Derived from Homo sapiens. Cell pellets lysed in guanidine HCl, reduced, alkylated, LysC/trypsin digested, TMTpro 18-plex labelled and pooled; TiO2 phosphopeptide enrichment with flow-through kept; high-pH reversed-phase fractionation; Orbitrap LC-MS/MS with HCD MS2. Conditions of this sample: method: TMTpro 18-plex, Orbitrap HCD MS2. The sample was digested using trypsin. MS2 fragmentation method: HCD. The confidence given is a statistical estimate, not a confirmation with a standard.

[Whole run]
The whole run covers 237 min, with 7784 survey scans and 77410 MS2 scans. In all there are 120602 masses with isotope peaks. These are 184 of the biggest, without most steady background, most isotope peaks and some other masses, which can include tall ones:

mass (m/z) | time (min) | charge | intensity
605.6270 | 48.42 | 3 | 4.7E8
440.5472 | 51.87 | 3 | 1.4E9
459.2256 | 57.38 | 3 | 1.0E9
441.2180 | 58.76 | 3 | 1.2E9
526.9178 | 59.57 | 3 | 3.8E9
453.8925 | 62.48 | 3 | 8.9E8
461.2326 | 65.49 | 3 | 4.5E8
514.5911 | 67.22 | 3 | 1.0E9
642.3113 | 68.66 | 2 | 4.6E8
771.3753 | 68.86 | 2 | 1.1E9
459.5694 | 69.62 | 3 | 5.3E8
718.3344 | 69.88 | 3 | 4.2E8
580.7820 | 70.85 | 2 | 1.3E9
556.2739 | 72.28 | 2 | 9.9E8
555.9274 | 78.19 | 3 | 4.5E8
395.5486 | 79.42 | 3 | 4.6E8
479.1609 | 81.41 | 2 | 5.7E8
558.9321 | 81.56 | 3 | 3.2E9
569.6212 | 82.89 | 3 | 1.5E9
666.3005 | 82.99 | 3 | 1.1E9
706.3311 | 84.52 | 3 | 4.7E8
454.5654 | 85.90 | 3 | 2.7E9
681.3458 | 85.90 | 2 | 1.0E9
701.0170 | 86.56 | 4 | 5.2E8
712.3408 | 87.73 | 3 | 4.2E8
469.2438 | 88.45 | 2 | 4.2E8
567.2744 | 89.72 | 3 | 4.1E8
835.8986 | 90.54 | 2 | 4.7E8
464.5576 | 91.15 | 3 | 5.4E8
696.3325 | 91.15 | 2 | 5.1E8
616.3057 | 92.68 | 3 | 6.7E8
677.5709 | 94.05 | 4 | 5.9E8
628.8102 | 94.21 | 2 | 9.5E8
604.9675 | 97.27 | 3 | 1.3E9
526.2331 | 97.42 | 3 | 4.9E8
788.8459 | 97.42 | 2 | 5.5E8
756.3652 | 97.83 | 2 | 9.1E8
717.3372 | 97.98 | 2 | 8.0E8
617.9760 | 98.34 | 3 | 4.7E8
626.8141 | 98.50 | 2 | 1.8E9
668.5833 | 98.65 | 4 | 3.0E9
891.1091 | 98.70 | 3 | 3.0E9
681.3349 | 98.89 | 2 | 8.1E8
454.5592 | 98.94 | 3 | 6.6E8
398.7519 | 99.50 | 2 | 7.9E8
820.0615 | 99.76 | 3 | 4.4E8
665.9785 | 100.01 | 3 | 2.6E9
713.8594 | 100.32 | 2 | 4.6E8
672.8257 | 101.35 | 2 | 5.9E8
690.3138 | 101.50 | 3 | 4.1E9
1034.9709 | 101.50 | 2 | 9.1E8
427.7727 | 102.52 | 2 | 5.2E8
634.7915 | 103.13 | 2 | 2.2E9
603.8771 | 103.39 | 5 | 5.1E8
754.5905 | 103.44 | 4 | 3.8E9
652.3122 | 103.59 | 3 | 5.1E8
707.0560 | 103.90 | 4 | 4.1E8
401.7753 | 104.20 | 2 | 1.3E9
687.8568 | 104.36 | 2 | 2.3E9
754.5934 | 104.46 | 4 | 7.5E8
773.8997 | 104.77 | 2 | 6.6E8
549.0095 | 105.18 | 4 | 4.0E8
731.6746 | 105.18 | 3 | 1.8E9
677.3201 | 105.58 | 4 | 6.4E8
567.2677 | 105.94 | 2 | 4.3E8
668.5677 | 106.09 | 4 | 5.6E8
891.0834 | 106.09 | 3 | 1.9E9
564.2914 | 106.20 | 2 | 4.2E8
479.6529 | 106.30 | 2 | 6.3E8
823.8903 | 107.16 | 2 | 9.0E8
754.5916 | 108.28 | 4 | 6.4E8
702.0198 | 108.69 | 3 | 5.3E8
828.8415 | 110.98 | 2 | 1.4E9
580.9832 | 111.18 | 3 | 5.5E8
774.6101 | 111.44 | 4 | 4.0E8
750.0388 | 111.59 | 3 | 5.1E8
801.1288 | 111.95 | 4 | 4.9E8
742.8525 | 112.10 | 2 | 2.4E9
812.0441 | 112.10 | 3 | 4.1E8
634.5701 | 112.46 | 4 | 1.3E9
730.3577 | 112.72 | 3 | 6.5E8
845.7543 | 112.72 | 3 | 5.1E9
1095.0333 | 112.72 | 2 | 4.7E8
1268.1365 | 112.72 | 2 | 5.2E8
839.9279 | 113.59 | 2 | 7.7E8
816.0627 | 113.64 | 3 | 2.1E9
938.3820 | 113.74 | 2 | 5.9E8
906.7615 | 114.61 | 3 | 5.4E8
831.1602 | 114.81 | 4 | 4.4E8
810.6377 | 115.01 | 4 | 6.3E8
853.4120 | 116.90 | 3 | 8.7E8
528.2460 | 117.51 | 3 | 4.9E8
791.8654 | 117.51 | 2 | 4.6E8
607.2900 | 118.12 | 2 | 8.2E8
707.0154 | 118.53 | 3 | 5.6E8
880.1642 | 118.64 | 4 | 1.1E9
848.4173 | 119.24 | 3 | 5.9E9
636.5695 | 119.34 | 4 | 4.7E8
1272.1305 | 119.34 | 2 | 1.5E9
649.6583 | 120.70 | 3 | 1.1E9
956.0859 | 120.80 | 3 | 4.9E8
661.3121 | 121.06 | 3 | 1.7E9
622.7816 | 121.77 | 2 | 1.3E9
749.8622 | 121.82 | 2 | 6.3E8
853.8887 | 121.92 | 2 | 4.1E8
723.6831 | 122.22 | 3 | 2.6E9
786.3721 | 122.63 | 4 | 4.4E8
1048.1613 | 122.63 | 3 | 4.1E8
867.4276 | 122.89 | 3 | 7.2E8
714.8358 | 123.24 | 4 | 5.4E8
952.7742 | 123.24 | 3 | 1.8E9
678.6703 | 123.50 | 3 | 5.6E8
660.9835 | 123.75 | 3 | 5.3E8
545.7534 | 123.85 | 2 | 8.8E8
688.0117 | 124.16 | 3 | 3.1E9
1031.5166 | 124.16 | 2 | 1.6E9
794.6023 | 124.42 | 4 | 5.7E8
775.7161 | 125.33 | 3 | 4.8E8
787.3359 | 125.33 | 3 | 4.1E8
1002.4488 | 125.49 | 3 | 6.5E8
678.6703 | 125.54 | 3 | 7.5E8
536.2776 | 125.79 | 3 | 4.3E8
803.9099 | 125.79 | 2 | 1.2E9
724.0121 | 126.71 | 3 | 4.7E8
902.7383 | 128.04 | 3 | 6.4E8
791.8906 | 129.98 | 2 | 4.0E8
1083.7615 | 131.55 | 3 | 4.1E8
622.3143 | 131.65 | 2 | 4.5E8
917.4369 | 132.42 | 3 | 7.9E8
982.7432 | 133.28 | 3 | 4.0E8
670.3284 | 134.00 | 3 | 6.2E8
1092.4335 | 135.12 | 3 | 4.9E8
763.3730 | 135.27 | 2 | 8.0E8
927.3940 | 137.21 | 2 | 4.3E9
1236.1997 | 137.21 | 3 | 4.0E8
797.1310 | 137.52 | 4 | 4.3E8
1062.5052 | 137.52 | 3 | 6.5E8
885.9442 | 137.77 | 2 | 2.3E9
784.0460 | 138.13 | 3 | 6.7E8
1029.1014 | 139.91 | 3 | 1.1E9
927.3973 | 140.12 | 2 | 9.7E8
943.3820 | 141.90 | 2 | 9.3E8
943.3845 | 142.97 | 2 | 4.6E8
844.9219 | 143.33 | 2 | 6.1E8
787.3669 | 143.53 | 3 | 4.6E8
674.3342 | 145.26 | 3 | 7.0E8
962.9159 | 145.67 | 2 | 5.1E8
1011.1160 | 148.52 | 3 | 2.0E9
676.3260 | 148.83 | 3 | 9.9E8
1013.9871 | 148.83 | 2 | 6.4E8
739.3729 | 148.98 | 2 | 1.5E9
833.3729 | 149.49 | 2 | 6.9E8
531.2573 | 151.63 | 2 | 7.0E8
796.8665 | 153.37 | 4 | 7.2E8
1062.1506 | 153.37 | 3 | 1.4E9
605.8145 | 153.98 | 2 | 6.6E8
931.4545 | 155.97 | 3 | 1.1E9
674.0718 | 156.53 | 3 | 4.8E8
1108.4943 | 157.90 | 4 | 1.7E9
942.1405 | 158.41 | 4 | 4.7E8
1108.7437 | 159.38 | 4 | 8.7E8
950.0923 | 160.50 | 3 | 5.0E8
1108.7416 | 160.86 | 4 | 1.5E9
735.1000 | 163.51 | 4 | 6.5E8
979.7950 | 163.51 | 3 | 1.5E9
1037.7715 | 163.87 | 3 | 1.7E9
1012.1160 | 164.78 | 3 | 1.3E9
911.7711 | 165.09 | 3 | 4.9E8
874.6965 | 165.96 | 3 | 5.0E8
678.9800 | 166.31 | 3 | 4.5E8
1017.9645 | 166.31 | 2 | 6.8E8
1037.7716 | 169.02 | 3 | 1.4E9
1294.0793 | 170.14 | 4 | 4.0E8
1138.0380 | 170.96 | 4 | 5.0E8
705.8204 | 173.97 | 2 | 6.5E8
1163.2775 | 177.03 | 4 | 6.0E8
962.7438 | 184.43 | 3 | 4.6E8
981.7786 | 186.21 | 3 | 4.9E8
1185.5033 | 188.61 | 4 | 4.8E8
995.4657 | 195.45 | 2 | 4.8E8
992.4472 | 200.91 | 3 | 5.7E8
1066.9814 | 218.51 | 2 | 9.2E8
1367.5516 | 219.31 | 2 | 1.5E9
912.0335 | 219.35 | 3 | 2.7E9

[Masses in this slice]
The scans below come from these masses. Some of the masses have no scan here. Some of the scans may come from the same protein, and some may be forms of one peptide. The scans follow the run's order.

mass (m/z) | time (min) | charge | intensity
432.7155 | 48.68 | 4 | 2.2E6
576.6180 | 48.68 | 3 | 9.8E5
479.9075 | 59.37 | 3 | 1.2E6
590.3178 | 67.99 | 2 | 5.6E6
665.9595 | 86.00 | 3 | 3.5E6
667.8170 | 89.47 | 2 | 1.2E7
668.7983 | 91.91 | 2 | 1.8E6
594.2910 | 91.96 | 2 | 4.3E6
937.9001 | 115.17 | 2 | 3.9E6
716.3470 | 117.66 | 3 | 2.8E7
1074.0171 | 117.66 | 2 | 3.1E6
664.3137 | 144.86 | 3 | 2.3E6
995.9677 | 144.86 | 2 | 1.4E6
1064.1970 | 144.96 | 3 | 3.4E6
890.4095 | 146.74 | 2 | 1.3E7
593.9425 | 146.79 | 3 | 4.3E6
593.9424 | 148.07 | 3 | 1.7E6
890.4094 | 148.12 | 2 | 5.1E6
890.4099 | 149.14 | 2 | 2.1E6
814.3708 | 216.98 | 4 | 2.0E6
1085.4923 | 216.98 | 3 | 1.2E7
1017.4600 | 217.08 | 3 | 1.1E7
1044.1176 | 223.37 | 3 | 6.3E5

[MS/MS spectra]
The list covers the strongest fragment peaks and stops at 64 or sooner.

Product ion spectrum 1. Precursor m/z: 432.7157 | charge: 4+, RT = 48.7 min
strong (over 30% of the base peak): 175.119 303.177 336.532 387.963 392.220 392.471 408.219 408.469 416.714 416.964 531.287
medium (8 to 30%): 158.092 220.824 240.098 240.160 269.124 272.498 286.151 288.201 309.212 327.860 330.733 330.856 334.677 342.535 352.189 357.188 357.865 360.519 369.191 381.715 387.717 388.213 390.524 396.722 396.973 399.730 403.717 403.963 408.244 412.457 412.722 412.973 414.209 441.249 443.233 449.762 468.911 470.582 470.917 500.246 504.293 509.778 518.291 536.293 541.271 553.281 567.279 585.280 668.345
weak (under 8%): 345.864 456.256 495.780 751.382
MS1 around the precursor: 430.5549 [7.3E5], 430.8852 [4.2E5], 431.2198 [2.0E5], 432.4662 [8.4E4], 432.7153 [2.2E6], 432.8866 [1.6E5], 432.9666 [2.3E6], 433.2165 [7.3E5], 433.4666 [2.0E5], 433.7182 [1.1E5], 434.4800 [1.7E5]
Best match: [TMTpro]-RRES[Phospho]M[Oxidation]HVEQR (prob. 0.99)
Marked peaks: 158.092 y1-NH3, 175.119 y1, 286.151 y2-NH3, 303.177 y2, 309.212 b2 2+, 334.677 y5 2+, 408.219 parent-H3PO4 4+, 408.244 b4-H3PO4 2+, 408.469 parent-H3PO4 4+ isotope, 414.209 y3-H2O, 416.714 parent-CH4SO 4+, 416.964 parent-CH4SO 4+ isotope, 531.287 y4, 585.280 y9-H3PO4 2+, 668.345 y5, 751.382 y6-CH4SO

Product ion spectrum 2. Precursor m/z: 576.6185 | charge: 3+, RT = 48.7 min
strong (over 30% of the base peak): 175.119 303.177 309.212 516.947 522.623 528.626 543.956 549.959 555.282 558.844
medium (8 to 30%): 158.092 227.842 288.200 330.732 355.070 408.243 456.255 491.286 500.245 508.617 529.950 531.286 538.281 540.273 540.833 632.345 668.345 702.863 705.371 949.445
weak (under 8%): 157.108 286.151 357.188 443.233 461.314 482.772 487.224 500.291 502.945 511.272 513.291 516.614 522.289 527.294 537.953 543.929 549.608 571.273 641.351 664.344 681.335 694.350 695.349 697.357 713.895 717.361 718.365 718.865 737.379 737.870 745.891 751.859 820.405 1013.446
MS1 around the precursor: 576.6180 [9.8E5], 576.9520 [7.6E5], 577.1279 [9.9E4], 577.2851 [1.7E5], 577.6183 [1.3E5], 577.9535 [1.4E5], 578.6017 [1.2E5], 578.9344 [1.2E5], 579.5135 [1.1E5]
Same neutral mass as scan 1, in a different charge state and at about the same time. Recurring here: scan 1's b2 2+, y1, y2, y4 and y5.
Best match: [TMTpro]-RRES[Phospho]M[Oxidation]HVEQR (prob. 0.99)
Marked peaks: 157.108 y1-H2O, 158.092 y1-NH3, 175.119 y1, 286.151 y2-NH3, 303.177 y2, 309.212 b2 2+, 408.243 b4-H3PO4 2+, 461.314 b1, 531.286 y4, 543.956 parent-H3PO4 3+, 555.282 parent-CH4SO 3+, 664.344 b8-H3PO4 2+, 668.345 y5, 1013.446 y8-H3PO4

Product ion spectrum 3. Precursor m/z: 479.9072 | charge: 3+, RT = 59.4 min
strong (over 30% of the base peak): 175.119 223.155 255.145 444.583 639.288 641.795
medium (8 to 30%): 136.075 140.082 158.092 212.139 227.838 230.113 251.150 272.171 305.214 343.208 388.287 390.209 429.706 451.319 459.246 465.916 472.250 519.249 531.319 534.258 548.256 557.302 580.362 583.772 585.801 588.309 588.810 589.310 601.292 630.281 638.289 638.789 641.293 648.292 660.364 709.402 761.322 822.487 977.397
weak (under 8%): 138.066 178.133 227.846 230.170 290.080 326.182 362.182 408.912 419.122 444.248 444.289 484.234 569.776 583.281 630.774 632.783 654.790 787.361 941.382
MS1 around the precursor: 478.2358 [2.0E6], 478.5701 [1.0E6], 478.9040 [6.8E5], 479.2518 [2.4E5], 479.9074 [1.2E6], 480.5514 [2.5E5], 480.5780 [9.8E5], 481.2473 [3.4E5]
Best match: [TMTpro]-RSEC[Carbamidomethyl]EEAPR (prob. 0.99)
Marked peaks: 158.092 y1-NH3, 175.119 y1, 255.145 y2-NH3, 272.171 y2, 305.214 whole tag, 326.182 y3-NH3, 343.208 y3, 419.122 internal EC[Carbamidomethyl]E, 472.250 y4, 531.319 b2-NH3, 548.256 b6 2+, 583.281 y5-H2O, 583.772 b7 2+, 601.292 y5, 660.364 b3-NH3, 761.322 y6, 977.397 y8

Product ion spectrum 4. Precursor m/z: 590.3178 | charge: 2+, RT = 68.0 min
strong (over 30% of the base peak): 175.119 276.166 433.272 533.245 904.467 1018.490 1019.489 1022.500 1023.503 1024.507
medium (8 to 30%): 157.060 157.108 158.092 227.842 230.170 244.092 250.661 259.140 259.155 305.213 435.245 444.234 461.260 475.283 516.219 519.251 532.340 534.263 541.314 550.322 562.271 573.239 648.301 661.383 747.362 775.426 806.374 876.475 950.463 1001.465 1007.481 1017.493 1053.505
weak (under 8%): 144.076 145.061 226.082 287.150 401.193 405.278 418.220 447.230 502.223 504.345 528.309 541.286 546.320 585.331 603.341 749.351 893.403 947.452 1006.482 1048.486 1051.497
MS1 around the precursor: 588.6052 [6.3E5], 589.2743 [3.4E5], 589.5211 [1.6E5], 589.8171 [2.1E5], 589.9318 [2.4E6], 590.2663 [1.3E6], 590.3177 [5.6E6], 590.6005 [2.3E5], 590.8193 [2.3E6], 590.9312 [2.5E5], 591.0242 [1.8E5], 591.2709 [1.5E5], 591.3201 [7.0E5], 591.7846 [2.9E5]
Best match: [TMTpro]-QVENETR (prob. 0.99)
Marked peaks: 157.108 y1-H2O, 158.092 y1-NH3, 175.119 y1, 259.140 y2-NH3, 276.166 y2, 305.213 whole tag, 405.278 a1, 433.272 b1, 502.223 y4-NH3, 504.345 a2, 519.251 y4, 532.340 b2, 661.383 b3, 747.362 y6, 775.426 b4, 876.475 a5, 904.467 b5

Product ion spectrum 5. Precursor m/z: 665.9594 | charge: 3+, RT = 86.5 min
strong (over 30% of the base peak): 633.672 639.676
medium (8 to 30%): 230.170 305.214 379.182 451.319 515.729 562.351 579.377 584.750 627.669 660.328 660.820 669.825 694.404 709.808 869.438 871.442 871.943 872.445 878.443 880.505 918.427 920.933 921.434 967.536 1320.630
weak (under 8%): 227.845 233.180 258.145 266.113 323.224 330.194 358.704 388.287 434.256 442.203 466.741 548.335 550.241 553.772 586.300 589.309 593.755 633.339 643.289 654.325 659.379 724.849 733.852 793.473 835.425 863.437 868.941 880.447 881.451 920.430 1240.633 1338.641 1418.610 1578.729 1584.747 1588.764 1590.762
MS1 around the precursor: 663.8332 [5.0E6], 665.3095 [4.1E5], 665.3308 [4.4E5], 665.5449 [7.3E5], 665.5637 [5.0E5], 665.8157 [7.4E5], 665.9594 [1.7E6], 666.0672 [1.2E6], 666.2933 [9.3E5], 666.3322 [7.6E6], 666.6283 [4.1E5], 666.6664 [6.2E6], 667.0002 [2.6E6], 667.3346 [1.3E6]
Best match: not identified

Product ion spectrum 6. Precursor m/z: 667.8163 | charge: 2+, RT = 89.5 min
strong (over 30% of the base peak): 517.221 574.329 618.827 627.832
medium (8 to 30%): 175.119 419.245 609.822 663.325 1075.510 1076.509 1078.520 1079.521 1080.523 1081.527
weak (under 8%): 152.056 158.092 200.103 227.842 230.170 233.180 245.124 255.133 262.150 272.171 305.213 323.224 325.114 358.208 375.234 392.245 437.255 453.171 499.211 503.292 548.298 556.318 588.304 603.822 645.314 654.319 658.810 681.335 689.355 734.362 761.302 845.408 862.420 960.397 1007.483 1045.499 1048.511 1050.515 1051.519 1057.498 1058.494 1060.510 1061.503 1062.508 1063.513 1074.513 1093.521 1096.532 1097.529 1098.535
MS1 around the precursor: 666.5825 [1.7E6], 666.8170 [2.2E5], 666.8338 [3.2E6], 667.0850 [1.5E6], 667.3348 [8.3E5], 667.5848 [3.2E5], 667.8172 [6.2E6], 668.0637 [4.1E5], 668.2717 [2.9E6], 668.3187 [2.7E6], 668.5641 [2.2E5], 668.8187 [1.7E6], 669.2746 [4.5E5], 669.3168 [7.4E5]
Best match: [TMTpro]-SSS[Phospho]DAQLSR (prob. 0.60) / [TMTpro]-SS[Phospho]SDAQLSR (prob. 0.40)
Marked peaks (top candidate): 158.092 y1-NH3, 175.119 y1, 200.103 internal AQ, 245.124 y2-NH3, 262.150 y2, 305.213 whole tag, 358.208 y3-NH3, 375.234 y3, 392.245 b1, 503.292 y4, 548.298 b3-H3PO4, 556.318 y5-H2O, 574.329 y5, 618.827 parent-H3PO4 2+, 658.810 parent-H2O 2+, 663.325 b4-H3PO4, 689.355 y6, 734.362 b5-H3PO4, 761.302 b4, 845.408 y8-H3PO4, 862.420 b6-H3PO4, 960.397 b6

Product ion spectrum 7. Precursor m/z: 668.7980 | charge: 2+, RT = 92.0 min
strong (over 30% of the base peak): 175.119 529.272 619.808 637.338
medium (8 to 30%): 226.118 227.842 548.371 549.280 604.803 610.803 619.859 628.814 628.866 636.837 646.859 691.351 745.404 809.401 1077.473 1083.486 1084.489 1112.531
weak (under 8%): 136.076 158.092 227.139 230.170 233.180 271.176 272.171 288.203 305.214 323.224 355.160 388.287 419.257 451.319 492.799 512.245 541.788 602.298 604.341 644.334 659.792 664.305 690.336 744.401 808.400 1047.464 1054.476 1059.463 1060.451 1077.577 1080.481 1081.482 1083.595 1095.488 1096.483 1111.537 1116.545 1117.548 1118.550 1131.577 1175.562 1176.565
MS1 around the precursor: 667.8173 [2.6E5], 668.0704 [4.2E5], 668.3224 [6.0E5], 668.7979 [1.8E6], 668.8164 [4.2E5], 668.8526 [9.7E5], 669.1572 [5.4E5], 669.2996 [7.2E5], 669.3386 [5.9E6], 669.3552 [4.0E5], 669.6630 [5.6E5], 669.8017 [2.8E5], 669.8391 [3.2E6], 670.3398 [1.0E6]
Best match: [TMTpro]-NSS[Phospho]DTC[Carbamidomethyl]LR (prob. 0.60) / [TMTpro]-NS[Phospho]SDTC[Carbamidomethyl]LR (prob. 0.35)
Marked peaks (top candidate): 158.092 y1-NH3, 175.119 y1, 271.176 y2-NH3, 288.203 y2, 305.214 whole tag, 419.257 b1, 549.280 y4, 619.808 parent-H3PO4 2+, 659.792 parent-H2O 2+, 664.305 y5, 690.336 b4-H3PO4

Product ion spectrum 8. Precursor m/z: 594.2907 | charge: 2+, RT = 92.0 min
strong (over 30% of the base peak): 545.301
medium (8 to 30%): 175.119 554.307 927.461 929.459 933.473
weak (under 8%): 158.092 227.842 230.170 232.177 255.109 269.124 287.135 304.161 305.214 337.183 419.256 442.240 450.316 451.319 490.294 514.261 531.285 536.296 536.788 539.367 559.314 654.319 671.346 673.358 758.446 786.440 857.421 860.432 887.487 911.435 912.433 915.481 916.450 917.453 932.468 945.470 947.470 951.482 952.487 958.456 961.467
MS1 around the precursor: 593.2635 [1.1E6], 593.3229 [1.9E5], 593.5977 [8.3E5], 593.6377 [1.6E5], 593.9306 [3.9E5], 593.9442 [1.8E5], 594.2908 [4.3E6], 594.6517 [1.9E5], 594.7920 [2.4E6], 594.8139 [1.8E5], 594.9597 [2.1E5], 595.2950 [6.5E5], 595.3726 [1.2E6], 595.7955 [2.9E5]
Best match: [TMTpro]-NAS[Phospho]NLER (prob. 0.99)
Marked peaks: 158.092 y1-NH3, 175.119 y1, 287.135 y2-NH3, 304.161 y2, 305.214 whole tag, 419.256 b1, 490.294 b2, 514.261 y4-NH3, 531.285 y4, 545.301 parent-H3PO4 2+, 559.314 b3-H3PO4, 671.346 y6-H3PO4, 673.358 b4-H3PO4, 786.440 b5-H3PO4, 915.481 b6-H3PO4

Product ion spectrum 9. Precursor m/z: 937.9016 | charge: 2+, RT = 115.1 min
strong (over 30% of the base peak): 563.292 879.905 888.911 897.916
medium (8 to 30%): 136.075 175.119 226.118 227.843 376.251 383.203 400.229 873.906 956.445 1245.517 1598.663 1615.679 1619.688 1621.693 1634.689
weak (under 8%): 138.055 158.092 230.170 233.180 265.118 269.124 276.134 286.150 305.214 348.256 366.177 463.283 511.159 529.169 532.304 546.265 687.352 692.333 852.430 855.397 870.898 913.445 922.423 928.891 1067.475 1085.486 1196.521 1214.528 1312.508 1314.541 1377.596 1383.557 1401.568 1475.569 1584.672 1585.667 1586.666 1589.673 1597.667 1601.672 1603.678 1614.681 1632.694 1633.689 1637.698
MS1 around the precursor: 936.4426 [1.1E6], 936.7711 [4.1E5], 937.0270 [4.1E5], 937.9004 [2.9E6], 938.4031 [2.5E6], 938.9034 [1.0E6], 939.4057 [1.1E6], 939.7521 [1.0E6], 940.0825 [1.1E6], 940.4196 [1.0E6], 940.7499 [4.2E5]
Best match: [TMTpro]-ASS[Phospho]C[Carbamidomethyl]ETYEYPQR (prob. 0.99)
Marked peaks: 136.075 imm(Y), 158.092 y1-NH3, 175.119 y1, 226.118 internal PQ, 265.118 internal TY, 286.150 y2-NH3, 305.214 whole tag, 348.256 a1, 376.251 b1, 383.203 y3-NH3, 400.229 y3, 463.283 b2, 532.304 b3-H3PO4, 546.265 y4-NH3, 563.292 y4, 692.333 y5, 855.397 y6, 888.911 parent-H3PO4 2+, 922.423 b6-H3PO4, 928.891 parent-H2O 2+, 956.445 y7, 1067.475 y8-H2O, 1085.486 y8, 1214.528 b8-H3PO4, 1245.517 y9, 1312.508 b8, 1314.541 y10-H3PO4, 1377.596 b9-H3PO4, 1401.568 y11-H3PO4, 1475.569 b9

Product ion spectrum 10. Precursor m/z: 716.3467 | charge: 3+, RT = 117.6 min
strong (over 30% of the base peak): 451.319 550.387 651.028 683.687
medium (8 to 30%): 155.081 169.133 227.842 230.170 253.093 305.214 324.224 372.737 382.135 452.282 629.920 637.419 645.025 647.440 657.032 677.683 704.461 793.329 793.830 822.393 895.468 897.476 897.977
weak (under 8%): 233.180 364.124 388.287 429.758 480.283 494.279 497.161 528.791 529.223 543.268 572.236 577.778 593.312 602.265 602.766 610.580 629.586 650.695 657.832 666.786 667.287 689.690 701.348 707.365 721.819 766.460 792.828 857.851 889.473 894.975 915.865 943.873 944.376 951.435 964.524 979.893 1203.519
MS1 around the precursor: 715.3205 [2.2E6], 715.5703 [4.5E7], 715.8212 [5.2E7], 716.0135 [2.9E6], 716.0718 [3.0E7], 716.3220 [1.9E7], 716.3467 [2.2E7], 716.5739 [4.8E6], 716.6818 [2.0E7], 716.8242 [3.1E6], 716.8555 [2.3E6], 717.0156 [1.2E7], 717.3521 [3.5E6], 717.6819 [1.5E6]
Best match: [TMTpro]-RTLS[Phospho]NES[Phospho]EESVK[TMTpro] (prob. 0.80) / [TMTpro]-RT[Phospho]LSNES[Phospho]EESVK[TMTpro] (prob. 0.15)
Marked peaks (top candidate): 305.214 whole tag, 364.124 internal TLS[Phospho]-H2O, 372.737 b4-H3PO4 2+, 382.135 internal TLS[Phospho], 429.758 b5-H3PO4 2+, 451.319 y1, 494.279 b6-H3PO4 2+, 543.268 b6 2+, 550.387 y2, 577.778 b7-H3PO4 2+, 637.419 y3, 683.687 parent-H3PO4 3+, 766.460 y4, 964.524 y6-H3PO4

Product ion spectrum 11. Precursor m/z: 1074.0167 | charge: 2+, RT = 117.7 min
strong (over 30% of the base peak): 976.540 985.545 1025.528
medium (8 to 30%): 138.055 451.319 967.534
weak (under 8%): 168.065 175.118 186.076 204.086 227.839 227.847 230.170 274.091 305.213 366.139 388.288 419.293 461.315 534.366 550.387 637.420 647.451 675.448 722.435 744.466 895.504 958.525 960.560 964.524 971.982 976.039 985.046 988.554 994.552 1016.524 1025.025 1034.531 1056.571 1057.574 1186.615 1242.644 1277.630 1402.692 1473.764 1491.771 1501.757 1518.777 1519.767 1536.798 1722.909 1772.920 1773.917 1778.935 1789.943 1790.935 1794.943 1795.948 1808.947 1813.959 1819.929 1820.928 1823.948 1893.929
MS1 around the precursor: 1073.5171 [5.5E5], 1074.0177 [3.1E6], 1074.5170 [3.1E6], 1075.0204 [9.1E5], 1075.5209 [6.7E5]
Best match: [TMTpro]-RTLS[Phospho]NES[Phospho]EESVK[TMTpro] (prob. 0.85)
Marked peaks: 305.213 whole tag, 451.319 y1, 461.315 b1, 534.366 a2, 550.387 y2, 637.420 y3, 647.451 a3, 675.448 b3, 744.466 b4-H3PO4, 895.504 y5, 964.524 y6-H3PO4, 1025.025 parent-H3PO4 2+

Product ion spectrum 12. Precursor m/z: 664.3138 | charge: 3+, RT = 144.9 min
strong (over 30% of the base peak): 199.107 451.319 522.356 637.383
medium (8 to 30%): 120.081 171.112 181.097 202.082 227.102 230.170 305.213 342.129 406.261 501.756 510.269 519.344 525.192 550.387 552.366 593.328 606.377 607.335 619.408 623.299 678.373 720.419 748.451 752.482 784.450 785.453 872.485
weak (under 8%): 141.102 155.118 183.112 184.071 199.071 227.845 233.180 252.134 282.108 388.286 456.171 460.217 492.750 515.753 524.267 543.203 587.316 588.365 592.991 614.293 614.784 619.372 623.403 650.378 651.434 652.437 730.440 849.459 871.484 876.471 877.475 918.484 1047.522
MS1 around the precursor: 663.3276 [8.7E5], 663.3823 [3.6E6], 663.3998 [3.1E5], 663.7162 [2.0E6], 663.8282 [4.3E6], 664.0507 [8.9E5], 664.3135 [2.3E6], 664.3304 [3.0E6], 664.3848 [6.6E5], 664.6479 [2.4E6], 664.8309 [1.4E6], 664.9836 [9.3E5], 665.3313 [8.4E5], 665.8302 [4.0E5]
Compared with scan 11, this peptide measures about 156.10 Da lighter. Shared peaks include scan 11's y1 and y2. Shifted by that mass: that scan's b3 to 519.344 (b2 here).
Best match: [TMTpro]-TLSNES[Phospho]EES[Phospho]VK[TMTpro] (prob. 0.99)
Marked peaks: 305.213 whole tag, 406.261 b1, 451.319 y1, 519.344 b2, 550.387 y2, 588.365 b3-H2O, 606.377 b3, 619.408 y3-H3PO4, 720.419 b4, 748.451 y4-H3PO4, 849.459 b5, 918.484 b6-H3PO4, 1047.522 b7-H3PO4
Probable co-eluting peptide: [TMTpro]-STGGAPTFNVTVTK[TMTpro], 3+, precursor 663.38. Ions: 552.366 y2, 607.335 b4, 651.434 y3, 678.373 b5, 752.482 y4, 876.471 b7

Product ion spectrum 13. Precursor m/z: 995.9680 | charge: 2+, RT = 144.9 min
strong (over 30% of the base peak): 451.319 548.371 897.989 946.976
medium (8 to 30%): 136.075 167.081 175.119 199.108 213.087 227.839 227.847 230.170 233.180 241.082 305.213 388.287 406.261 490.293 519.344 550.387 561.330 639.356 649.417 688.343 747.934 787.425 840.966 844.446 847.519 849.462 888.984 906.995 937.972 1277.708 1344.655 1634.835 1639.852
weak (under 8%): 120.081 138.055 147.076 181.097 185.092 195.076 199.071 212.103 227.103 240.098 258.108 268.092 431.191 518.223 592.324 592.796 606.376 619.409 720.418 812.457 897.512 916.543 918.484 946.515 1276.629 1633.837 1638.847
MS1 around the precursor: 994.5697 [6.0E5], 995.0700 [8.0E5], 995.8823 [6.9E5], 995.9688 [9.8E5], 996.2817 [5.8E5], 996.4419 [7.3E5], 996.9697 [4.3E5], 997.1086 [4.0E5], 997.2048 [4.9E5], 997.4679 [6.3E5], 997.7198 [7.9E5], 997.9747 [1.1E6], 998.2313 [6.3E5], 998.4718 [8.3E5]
The same neutral mass as scan 12, in a different charge state and at about the same time. Shared peaks include that scan's b1, b2, b3, b4, b5, y1 and y2.
Best match: [TMTpro]-TLSNES[Phospho]EES[Phospho]VK[TMTpro] (prob. 0.99)
Marked peaks: 305.213 whole tag, 406.261 b1, 451.319 y1, 519.344 b2, 550.387 y2, 606.376 b3, 619.409 y3-H3PO4, 720.418 b4, 849.462 b5, 918.484 b6-H3PO4, 946.976 parent-H3PO4 2+

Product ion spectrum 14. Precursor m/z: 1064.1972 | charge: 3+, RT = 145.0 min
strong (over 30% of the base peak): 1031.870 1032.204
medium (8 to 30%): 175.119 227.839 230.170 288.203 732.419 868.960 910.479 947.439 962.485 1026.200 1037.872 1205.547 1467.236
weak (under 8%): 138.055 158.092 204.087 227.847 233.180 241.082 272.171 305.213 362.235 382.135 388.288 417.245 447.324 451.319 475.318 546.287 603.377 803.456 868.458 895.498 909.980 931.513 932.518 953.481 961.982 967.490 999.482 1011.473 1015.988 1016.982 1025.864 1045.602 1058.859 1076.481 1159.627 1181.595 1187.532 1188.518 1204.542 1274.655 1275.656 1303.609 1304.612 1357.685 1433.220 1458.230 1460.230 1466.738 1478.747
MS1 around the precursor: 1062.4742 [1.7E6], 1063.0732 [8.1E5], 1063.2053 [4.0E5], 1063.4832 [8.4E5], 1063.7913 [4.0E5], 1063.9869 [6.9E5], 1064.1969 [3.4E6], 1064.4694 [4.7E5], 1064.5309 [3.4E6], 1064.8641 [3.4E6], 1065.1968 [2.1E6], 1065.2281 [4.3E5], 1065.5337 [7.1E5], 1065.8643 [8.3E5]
Best match: [TMTpro]-GLQEAQLDDT[Phospho]K[TMTpro]VQEGSQEEELR (prob. 0.99)
Marked peaks: 158.092 y1-NH3, 175.119 y1, 288.203 y2, 305.213 whole tag, 362.235 b1, 417.245 y3, 447.324 a2, 475.318 b2, 546.287 y4, 603.377 b3, 732.419 b4, 803.456 b5, 868.458 y12 2+, 895.498 b11-H3PO4 2+, 909.980 y13-H3PO4 2+, 931.513 b6, 932.518 b6 isotope, 947.439 y8, 967.490 y14-H3PO4 2+, 1076.481 y9, 1159.627 b8, 1204.542 y10, 1205.547 y10 isotope, 1274.655 b9, 1275.656 b9 isotope, 1303.609 y11, 1304.612 y11 isotope, 1357.685 b10-H3PO4

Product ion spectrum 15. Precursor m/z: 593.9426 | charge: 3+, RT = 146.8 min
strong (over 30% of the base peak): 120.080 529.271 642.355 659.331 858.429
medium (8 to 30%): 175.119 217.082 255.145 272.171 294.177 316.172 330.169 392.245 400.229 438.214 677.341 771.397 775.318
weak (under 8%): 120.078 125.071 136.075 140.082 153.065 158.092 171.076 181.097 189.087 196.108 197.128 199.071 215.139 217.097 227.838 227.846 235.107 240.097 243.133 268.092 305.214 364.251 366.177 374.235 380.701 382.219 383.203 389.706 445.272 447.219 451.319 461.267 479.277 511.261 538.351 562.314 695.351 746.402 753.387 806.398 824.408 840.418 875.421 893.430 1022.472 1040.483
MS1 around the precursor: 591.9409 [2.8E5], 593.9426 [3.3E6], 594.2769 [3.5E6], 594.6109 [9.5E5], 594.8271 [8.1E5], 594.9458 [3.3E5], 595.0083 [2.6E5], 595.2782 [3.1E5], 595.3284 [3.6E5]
Best match: [TMTpro]-SST[Phospho]DFSELEQPR (prob. 0.90) / [TMTpro]-SS[Phospho]TDFSELEQPR (prob. 0.10)
Marked peaks (top candidate): 120.080 imm(F), 158.092 y1-NH3, 175.119 y1, 189.087 internal SE-CO, 199.071 internal SE-H2O, 215.139 internal EL-CO, 217.082 internal SE, 217.097 internal FS-H2O, 235.107 internal FS, 243.133 internal EL, 255.145 y2-NH3, 272.171 y2, 305.214 whole tag, 364.251 a1, 382.219 y3-H2O, 383.203 y3-NH3, 392.245 b1, 400.229 y3, 461.267 b2-H2O, 479.277 b2, 511.261 y4-H2O, 529.271 y4, 562.314 b3-H3PO4, 642.355 y5, 677.341 b4-H3PO4, 753.387 y6-H2O, 771.397 y6, 775.318 b4, 824.408 b5-H3PO4, 840.418 y7-H2O, 858.429 y7, 1040.483 b7-H3PO4

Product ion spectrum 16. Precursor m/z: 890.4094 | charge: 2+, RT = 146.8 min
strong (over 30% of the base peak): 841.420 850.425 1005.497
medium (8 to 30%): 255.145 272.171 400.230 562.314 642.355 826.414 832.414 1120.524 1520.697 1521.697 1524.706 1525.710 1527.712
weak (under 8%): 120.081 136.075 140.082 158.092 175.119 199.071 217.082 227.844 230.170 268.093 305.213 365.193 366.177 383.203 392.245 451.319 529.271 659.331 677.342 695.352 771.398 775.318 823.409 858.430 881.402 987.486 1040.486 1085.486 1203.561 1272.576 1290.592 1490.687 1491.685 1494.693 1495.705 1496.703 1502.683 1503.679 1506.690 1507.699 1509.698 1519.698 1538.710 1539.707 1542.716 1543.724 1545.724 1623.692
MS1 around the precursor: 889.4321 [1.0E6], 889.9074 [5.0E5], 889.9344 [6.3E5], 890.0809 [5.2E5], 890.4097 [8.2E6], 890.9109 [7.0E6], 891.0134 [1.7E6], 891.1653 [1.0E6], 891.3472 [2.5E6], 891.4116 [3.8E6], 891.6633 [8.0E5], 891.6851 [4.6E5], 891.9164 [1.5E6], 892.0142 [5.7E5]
The same neutral mass as scan 15, at another charge and at about the same time. Shared peaks include that scan's b4, y1, y2, y3, y4, y5, y6 and y7.
Best match: [TMTpro]-SST[Phospho]DFSELEQPR (prob. 0.75) / [TMTpro]-SS[Phospho]TDFSELEQPR (prob. 0.25)
Marked peaks (top candidate): 120.081 imm(F), 158.092 y1-NH3, 175.119 y1, 199.071 internal SE-H2O, 217.082 internal SE, 255.145 y2-NH3, 272.171 y2, 305.213 whole tag, 383.203 y3-NH3, 392.245 b1, 400.230 y3, 529.271 y4, 562.314 b3-H3PO4, 642.355 y5, 677.342 b4-H3PO4, 771.398 y6, 775.318 b4, 841.420 parent-H3PO4 2+, 858.430 y7, 881.402 parent-H2O 2+, 987.486 y8-H2O, 1005.497 y8, 1040.486 b7-H3PO4, 1120.524 y9, 1203.561 y10-H3PO4, 1290.592 y11-H3PO4

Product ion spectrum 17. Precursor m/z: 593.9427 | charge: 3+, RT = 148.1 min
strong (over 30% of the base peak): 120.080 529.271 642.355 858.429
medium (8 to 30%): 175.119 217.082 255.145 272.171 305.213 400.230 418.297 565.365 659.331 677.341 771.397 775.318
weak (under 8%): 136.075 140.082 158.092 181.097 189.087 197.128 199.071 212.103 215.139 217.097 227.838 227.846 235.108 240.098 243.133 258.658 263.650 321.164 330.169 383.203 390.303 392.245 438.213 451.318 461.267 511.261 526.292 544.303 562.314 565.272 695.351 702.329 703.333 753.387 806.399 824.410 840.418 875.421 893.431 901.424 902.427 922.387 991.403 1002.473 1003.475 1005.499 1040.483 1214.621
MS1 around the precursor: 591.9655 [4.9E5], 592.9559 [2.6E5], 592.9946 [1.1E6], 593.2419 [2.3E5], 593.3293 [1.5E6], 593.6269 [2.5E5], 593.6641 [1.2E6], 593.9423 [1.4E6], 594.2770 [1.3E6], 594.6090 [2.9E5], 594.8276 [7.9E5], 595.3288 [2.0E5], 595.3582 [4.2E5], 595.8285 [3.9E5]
The same precursor as scan 15. A modification may sit on another residue here, which would move the fragments between the two sites. The peaks in common include scan 15's b4, y1, y2, y3, y4, y5, y6 and y7.
Best match: [TMTpro]-SS[Phospho]TDFSELEQPR (prob. 0.85) / [TMTpro]-SST[Phospho]DFSELEQPR (prob. 0.10)
Marked peaks (top candidate): 120.080 imm(F), 158.092 y1-NH3, 175.119 y1, 189.087 internal TD-CO, 199.071 internal TD-H2O, 215.139 internal EL-CO, 217.082 internal TD, 217.097 internal FS-H2O, 235.108 internal FS, 243.133 internal EL, 255.145 y2-NH3, 272.171 y2, 305.213 whole tag, 383.203 y3-NH3, 392.245 b1, 400.230 y3, 461.267 b2-H3PO4, 511.261 y4-H2O, 529.271 y4, 562.314 b3-H3PO4, 642.355 y5, 677.341 b4-H3PO4, 753.387 y6-H2O, 771.397 y6, 775.318 b4, 824.410 b5-H3PO4, 840.418 y7-H2O, 858.429 y7, 922.387 b5, 991.403 b6-H2O, 1005.499 y8, 1040.483 b7-H3PO4

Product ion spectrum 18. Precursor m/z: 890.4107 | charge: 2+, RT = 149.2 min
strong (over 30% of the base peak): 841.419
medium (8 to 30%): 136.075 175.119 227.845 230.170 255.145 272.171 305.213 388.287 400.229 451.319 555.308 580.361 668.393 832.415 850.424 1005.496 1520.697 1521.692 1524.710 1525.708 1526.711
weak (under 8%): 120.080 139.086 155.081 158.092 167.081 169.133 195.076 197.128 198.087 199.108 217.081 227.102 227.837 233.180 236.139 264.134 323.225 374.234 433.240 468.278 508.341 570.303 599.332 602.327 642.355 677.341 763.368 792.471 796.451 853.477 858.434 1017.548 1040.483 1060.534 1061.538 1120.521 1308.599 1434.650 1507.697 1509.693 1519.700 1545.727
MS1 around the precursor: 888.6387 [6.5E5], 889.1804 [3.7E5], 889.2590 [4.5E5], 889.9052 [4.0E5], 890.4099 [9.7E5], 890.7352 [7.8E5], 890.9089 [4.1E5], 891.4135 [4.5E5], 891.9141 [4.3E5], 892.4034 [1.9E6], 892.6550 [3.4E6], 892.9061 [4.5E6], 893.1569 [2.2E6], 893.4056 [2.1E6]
Same neutral mass as scan 17, at another charge. A modification may sit on another residue here, which would move the fragments between the two sites. Shared peaks include scan 17's y1, y2, y3, y5, y7 and y8.
Best match: [TMTpro]-S[Phospho]STDFSELEQPR (prob. 0.98)
Marked peaks: 120.080 imm(F), 158.092 y1-NH3, 175.119 y1, 255.145 y2-NH3, 272.171 y2, 305.213 whole tag, 400.229 y3, 642.355 y5, 677.341 b4-H3PO4, 841.419 parent-H3PO4 2+, 858.434 y7, 1005.496 y8, 1040.483 b7-H3PO4, 1120.521 y9, 1308.599 y11

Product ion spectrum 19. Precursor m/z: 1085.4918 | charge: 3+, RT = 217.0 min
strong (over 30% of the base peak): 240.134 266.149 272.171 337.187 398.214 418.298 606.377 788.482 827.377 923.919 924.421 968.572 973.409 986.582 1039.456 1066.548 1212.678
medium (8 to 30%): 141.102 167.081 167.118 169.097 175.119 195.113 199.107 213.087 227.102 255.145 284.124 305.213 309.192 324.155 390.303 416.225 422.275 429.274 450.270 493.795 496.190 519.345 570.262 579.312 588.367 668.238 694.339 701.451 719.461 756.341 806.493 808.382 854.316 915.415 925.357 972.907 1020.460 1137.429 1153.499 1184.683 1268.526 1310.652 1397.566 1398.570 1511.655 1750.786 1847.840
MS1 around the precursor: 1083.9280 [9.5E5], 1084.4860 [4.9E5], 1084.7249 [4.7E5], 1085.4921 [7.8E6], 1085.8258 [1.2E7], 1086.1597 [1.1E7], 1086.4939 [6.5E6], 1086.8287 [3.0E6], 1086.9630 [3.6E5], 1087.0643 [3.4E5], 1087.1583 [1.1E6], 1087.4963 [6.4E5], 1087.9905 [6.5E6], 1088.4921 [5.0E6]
Best match: [TMTpro]-ITSIS[Phospho]PTPEPPAALEDNPDAWGDGS[Phospho]PR (prob. 0.70) / [TMTpro]-ITSISPT[Phospho]PEPPAALEDNPDAWGDGS[Phospho]PR (prob. 0.30)
Marked peaks (top candidate): 141.102 internal PA-CO, 167.118 internal PP-CO, 169.097 internal PA, 175.119 y1, 195.113 internal PP, 199.107 internal PT, 213.087 internal PD, 227.102 internal PE, 240.134 internal PAA, 255.145 y2-NH3, 266.149 internal PPA, 272.171 y2, 284.124 internal PDA, 305.213 whole tag, 324.155 internal PEP, 337.187 internal PPAA, 390.303 a1, 398.214 y4-H3PO4, 418.298 b1, 450.270 internal PPAAL, 496.190 y4, 519.345 b2, 570.262 y6-H3PO4, 579.312 internal PPAALE, 588.367 b3-H2O, 606.377 b3, 668.238 y6, 701.451 b4-H2O, 719.461 b4, 756.341 y7-H3PO4, 788.482 b5-H3PO4, 827.377 y8-H3PO4, 854.316 y7, 923.919 y18-H3PO4 2+, 924.421 y18-H3PO4 2+ isotope, 925.357 y8, 972.907 y18 2+, 973.409 y18 2+ isotope, 986.582 b7-H3PO4, 1039.456 y10-H3PO4, 1066.548 b7-H2O, 1137.429 y10, 1153.499 y11-H3PO4, 1212.678 b9-H3PO4, 1310.652 b9, 1397.566 y13-H3PO4, 1398.570 y13-H3PO4 isotope

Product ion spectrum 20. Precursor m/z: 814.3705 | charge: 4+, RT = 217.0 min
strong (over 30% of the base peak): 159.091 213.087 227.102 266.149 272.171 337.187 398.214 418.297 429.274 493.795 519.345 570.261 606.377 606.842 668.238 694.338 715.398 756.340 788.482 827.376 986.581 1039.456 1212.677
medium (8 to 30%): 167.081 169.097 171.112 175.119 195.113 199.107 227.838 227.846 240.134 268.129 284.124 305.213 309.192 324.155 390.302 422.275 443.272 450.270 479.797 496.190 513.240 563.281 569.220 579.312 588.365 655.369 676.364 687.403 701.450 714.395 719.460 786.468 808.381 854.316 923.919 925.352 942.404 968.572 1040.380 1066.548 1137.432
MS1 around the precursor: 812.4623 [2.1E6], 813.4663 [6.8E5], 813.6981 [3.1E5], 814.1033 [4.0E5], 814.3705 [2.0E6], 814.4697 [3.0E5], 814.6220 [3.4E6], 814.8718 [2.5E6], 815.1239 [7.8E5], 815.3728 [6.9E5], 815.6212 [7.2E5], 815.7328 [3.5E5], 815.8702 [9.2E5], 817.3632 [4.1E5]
Best match: [TMTpro]-ITSIS[Phospho]PTPEPPAALEDNPDAWGDGS[Phospho]PR (prob. 0.99)
Marked peaks: 159.091 imm(W), 169.097 internal PA, 171.112 internal PT-CO, 175.119 y1, 195.113 internal PP, 199.107 internal PT, 213.087 internal PD, 227.102 internal PE, 240.134 internal PAA, 266.149 internal PPA, 272.171 y2, 284.124 internal PDA, 305.213 whole tag, 324.155 internal PEP, 337.187 internal PPAA, 390.302 a1, 398.214 y4-H3PO4, 418.297 b1, 450.270 internal PPAAL, 496.190 y4, 513.240 y5-H3PO4, 519.345 b2, 563.281 internal PEPPAA, 569.220 y10 2+, 570.261 y6-H3PO4, 579.312 internal PPAALE, 588.365 b3-H2O, 606.377 b3, 668.238 y6, 701.450 b4-H2O, 719.460 b4, 756.340 y7-H3PO4, 788.482 b5-H3PO4, 827.376 y8-H3PO4, 854.316 y7, 923.919 y18-H3PO4 2+, 925.352 y8, 942.404 y9-H3PO4, 986.581 b7-H3PO4, 1039.456 y10-H3PO4, 1040.380 y9, 1066.548 b7-H2O, 1137.432 y10, 1212.677 b9-H3PO4

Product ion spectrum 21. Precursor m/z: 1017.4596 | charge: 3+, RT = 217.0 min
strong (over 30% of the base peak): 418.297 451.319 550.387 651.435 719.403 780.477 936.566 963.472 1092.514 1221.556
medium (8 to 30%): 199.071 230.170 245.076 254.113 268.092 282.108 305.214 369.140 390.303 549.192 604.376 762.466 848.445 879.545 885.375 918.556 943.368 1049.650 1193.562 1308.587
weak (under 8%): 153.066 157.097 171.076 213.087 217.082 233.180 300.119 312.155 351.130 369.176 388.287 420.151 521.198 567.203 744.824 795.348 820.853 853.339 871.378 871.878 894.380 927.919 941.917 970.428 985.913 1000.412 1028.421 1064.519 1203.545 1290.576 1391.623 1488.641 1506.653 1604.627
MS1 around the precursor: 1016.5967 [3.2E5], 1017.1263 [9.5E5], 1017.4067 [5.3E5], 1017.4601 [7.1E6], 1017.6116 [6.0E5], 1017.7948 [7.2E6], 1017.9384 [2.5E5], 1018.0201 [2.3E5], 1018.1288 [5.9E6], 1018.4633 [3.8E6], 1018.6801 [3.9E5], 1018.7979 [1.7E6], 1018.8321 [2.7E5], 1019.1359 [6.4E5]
Best match: [TMTpro]-IWDEDEEST[Phospho]DTS[Phospho]EIGVETVK[TMTpro] (prob. 0.50) / [TMTpro]-IWDEDEESTDT[Phospho]S[Phospho]EIGVETVK[TMTpro] (prob. 0.30) / [TMTpro]-IWDEDEEST[Phospho]DT[Phospho]SEIGVETVK[TMTpro] (prob. 0.10)
Marked peaks (top candidate): 157.097 internal GV, 199.071 internal ES-H2O, 217.082 internal ES, 245.076 internal DE, 305.214 whole tag, 390.303 a1, 418.297 b1, 451.319 y1, 550.387 y2, 604.376 b2, 651.435 y3, 719.403 b3, 762.466 y4-H2O, 780.477 y4, 848.445 b4, 879.545 y5, 918.556 y6-H2O, 936.566 y6, 963.472 b5, 1049.650 y7, 1064.519 a6, 1092.514 b6, 1193.562 a7, 1203.545 b7-H2O, 1221.556 b7, 1290.576 b8-H2O, 1308.587 b8, 1391.623 b9-H3PO4, 1506.653 b10-H3PO4, 1604.627 b10

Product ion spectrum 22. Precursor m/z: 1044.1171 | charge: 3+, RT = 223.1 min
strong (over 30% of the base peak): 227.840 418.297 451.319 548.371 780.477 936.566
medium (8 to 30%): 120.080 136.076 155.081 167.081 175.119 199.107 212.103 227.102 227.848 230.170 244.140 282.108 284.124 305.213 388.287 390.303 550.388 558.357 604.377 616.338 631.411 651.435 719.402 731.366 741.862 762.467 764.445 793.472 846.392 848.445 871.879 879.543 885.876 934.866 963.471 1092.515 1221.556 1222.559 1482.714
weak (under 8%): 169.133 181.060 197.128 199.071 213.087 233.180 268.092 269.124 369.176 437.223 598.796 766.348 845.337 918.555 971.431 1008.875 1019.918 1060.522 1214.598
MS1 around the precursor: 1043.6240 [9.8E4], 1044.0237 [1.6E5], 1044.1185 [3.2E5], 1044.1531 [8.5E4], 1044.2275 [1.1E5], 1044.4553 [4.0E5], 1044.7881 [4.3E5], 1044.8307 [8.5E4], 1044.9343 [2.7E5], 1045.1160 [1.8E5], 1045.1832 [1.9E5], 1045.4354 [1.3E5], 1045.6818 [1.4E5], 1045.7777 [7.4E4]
Best match: [TMTpro]-IWDEDEES[Phospho]TDT[Phospho]S[Phospho]EIGVETVK[TMTpro] (prob. 0.35) / [TMTpro]-IWDEDEES[Phospho]T[Phospho]DTS[Phospho]EIGVETVK[TMTpro] (prob. 0.30) / [TMTpro]-IWDEDEEST[Phospho]DT[Phospho]S[Phospho]EIGVETVK[TMTpro] (prob. 0.20) / [TMTpro]-IWDEDEES[Phospho]T[Phospho]DT[Phospho]SEIGVETVK[TMTpro] (prob. 0.15)
Marked peaks (top candidate): 305.213 whole tag, 390.303 a1, 418.297 b1, 451.319 y1, 550.388 y2, 604.377 b2, 651.435 y3, 719.402 b3, 762.467 y4-H2O, 780.477 y4, 848.445 b4, 879.543 y5, 918.555 y6-H2O, 936.566 y6, 963.471 b5, 1019.918 y14 2+, 1092.515 b6, 1221.556 b7, 1222.559 b7 isotope

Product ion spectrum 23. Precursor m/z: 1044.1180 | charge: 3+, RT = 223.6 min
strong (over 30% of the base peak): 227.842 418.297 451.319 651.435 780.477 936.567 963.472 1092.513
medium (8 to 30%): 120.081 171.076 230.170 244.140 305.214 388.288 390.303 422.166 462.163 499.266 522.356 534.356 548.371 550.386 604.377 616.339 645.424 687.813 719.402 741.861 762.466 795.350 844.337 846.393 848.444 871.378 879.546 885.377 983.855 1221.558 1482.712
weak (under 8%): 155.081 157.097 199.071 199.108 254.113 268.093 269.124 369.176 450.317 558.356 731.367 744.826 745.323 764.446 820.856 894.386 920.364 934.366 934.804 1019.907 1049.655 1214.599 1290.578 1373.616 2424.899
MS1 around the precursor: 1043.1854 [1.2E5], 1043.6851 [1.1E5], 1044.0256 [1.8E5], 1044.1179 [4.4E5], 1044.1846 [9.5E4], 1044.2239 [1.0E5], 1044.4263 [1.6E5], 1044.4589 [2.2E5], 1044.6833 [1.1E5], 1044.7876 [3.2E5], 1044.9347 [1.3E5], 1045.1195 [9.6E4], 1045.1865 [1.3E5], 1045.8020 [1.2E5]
Best match: [TMTpro]-IWDEDEES[Phospho]TDT[Phospho]S[Phospho]EIGVETVK[TMTpro] (prob. 0.45) / [TMTpro]-IWDEDEES[Phospho]T[Phospho]DTS[Phospho]EIGVETVK[TMTpro] (prob. 0.30) / [TMTpro]-IWDEDEEST[Phospho]DT[Phospho]S[Phospho]EIGVETVK[TMTpro] (prob. 0.15) / [TMTpro]-IWDEDEES[Phospho]T[Phospho]DT[Phospho]SEIGVETVK[TMTpro] (prob. 0.05)
Marked peaks (top candidate): 157.097 internal GV, 305.214 whole tag, 390.303 a1, 418.297 b1, 451.319 y1, 550.386 y2, 604.377 b2, 651.435 y3, 719.402 b3, 762.466 y4-H2O, 780.477 y4, 848.444 b4, 879.546 y5, 936.567 y6, 963.472 b5, 1019.907 y14 2+, 1049.655 y7, 1092.513 b6, 1221.558 b7, 1290.578 b8-H3PO4

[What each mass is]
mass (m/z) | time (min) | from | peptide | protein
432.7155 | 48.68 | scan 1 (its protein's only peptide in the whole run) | [TMTpro]-RRES[Phospho]M[Oxidation]HVEQR | CAPN15 (rests on one peptide)
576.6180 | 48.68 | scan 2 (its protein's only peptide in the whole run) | [TMTpro]-RRES[Phospho]M[Oxidation]HVEQR | CAPN15 (rests on one peptide)
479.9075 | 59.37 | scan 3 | [TMTpro]-RSEC[Carbamidomethyl]EEAPR | KDM2B
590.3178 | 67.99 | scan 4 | [TMTpro]-QVENETR | LUZP1
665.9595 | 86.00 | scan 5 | unknown | -
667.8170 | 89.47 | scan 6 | [TMTpro]-SSS[Phospho]DAQLSR (site uncertain) | TBC1D22B
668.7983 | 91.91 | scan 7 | [TMTpro]-NSS[Phospho]DTC[Carbamidomethyl]LR (site uncertain) | TBC1D22B
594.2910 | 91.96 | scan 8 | [TMTpro]-NAS[Phospho]NLER | LUZP1
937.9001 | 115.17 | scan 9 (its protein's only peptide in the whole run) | [TMTpro]-ASS[Phospho]C[Carbamidomethyl]ETYEYPQR | GAB2 (rests on one peptide)
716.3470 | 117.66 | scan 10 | [TMTpro]-RTLS[Phospho]NES[Phospho]EESVK[TMTpro] (site uncertain) | KDM2B
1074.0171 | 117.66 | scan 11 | [TMTpro]-RTLS[Phospho]NES[Phospho]EESVK[TMTpro] | KDM2B
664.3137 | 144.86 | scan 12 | [TMTpro]-TLSNES[Phospho]EES[Phospho]VK[TMTpro] | KDM2B
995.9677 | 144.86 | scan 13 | [TMTpro]-TLSNES[Phospho]EES[Phospho]VK[TMTpro] | KDM2B
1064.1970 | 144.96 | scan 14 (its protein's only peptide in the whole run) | [TMTpro]-GLQEAQLDDT[Phospho]K[TMTpro]VQEGSQEEELR | FYCO1 (rests on one peptide)
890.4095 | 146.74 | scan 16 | [TMTpro]-SST[Phospho]DFSELEQPR (site uncertain) | LUZP1
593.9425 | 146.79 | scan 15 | [TMTpro]-SST[Phospho]DFSELEQPR (site uncertain) | LUZP1
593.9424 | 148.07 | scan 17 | [TMTpro]-SS[Phospho]TDFSELEQPR (site uncertain) | LUZP1
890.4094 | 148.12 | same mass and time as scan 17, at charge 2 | [TMTpro]-SS[Phospho]TDFSELEQPR (site uncertain) | LUZP1
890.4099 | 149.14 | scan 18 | [TMTpro]-S[Phospho]STDFSELEQPR | LUZP1
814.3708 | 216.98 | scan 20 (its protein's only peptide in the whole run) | [TMTpro]-ITSIS[Phospho]PTPEPPAALEDNPDAWGDGS[Phospho]PR | NFATC4 (rests on one peptide)
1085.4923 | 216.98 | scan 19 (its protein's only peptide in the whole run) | [TMTpro]-ITSIS[Phospho]PTPEPPAALEDNPDAWGDGS[Phospho]PR (site uncertain) | NFATC4 (rests on one peptide)
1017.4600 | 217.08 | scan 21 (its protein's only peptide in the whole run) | [TMTpro]-IWDEDEEST[Phospho]DTS[Phospho]EIGVETVK[TMTpro] (site uncertain) | ARMCX1 (rests on one peptide)
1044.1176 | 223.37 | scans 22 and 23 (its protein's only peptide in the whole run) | [TMTpro]-IWDEDEES[Phospho]TDT[Phospho]S[Phospho]EIGVETVK[TMTpro] (site uncertain) | ARMCX1 (rests on one peptide)

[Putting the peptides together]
- Scans 3, 10, 11, 12 and 13: 3 peptides of Lysine-specific demethylase 2B (KDM2B, Q8NHM5). These scans cover residues 471-482 and 767-775 of its 1336 residues.
- Scans 4, 8, 15, 16, 17 and 18: 3 peptides of Leucine zipper protein 1 (LUZP1, Q86V48). These scans cover residues 231-237, 266-272 and 956-967 of its 1076 residues.
- Scans 6 and 7: 2 peptides of TBC1 domain family member 22B (TBC1D22B, Q9NU19). These scans cover residues 130-146 of its 505 residues.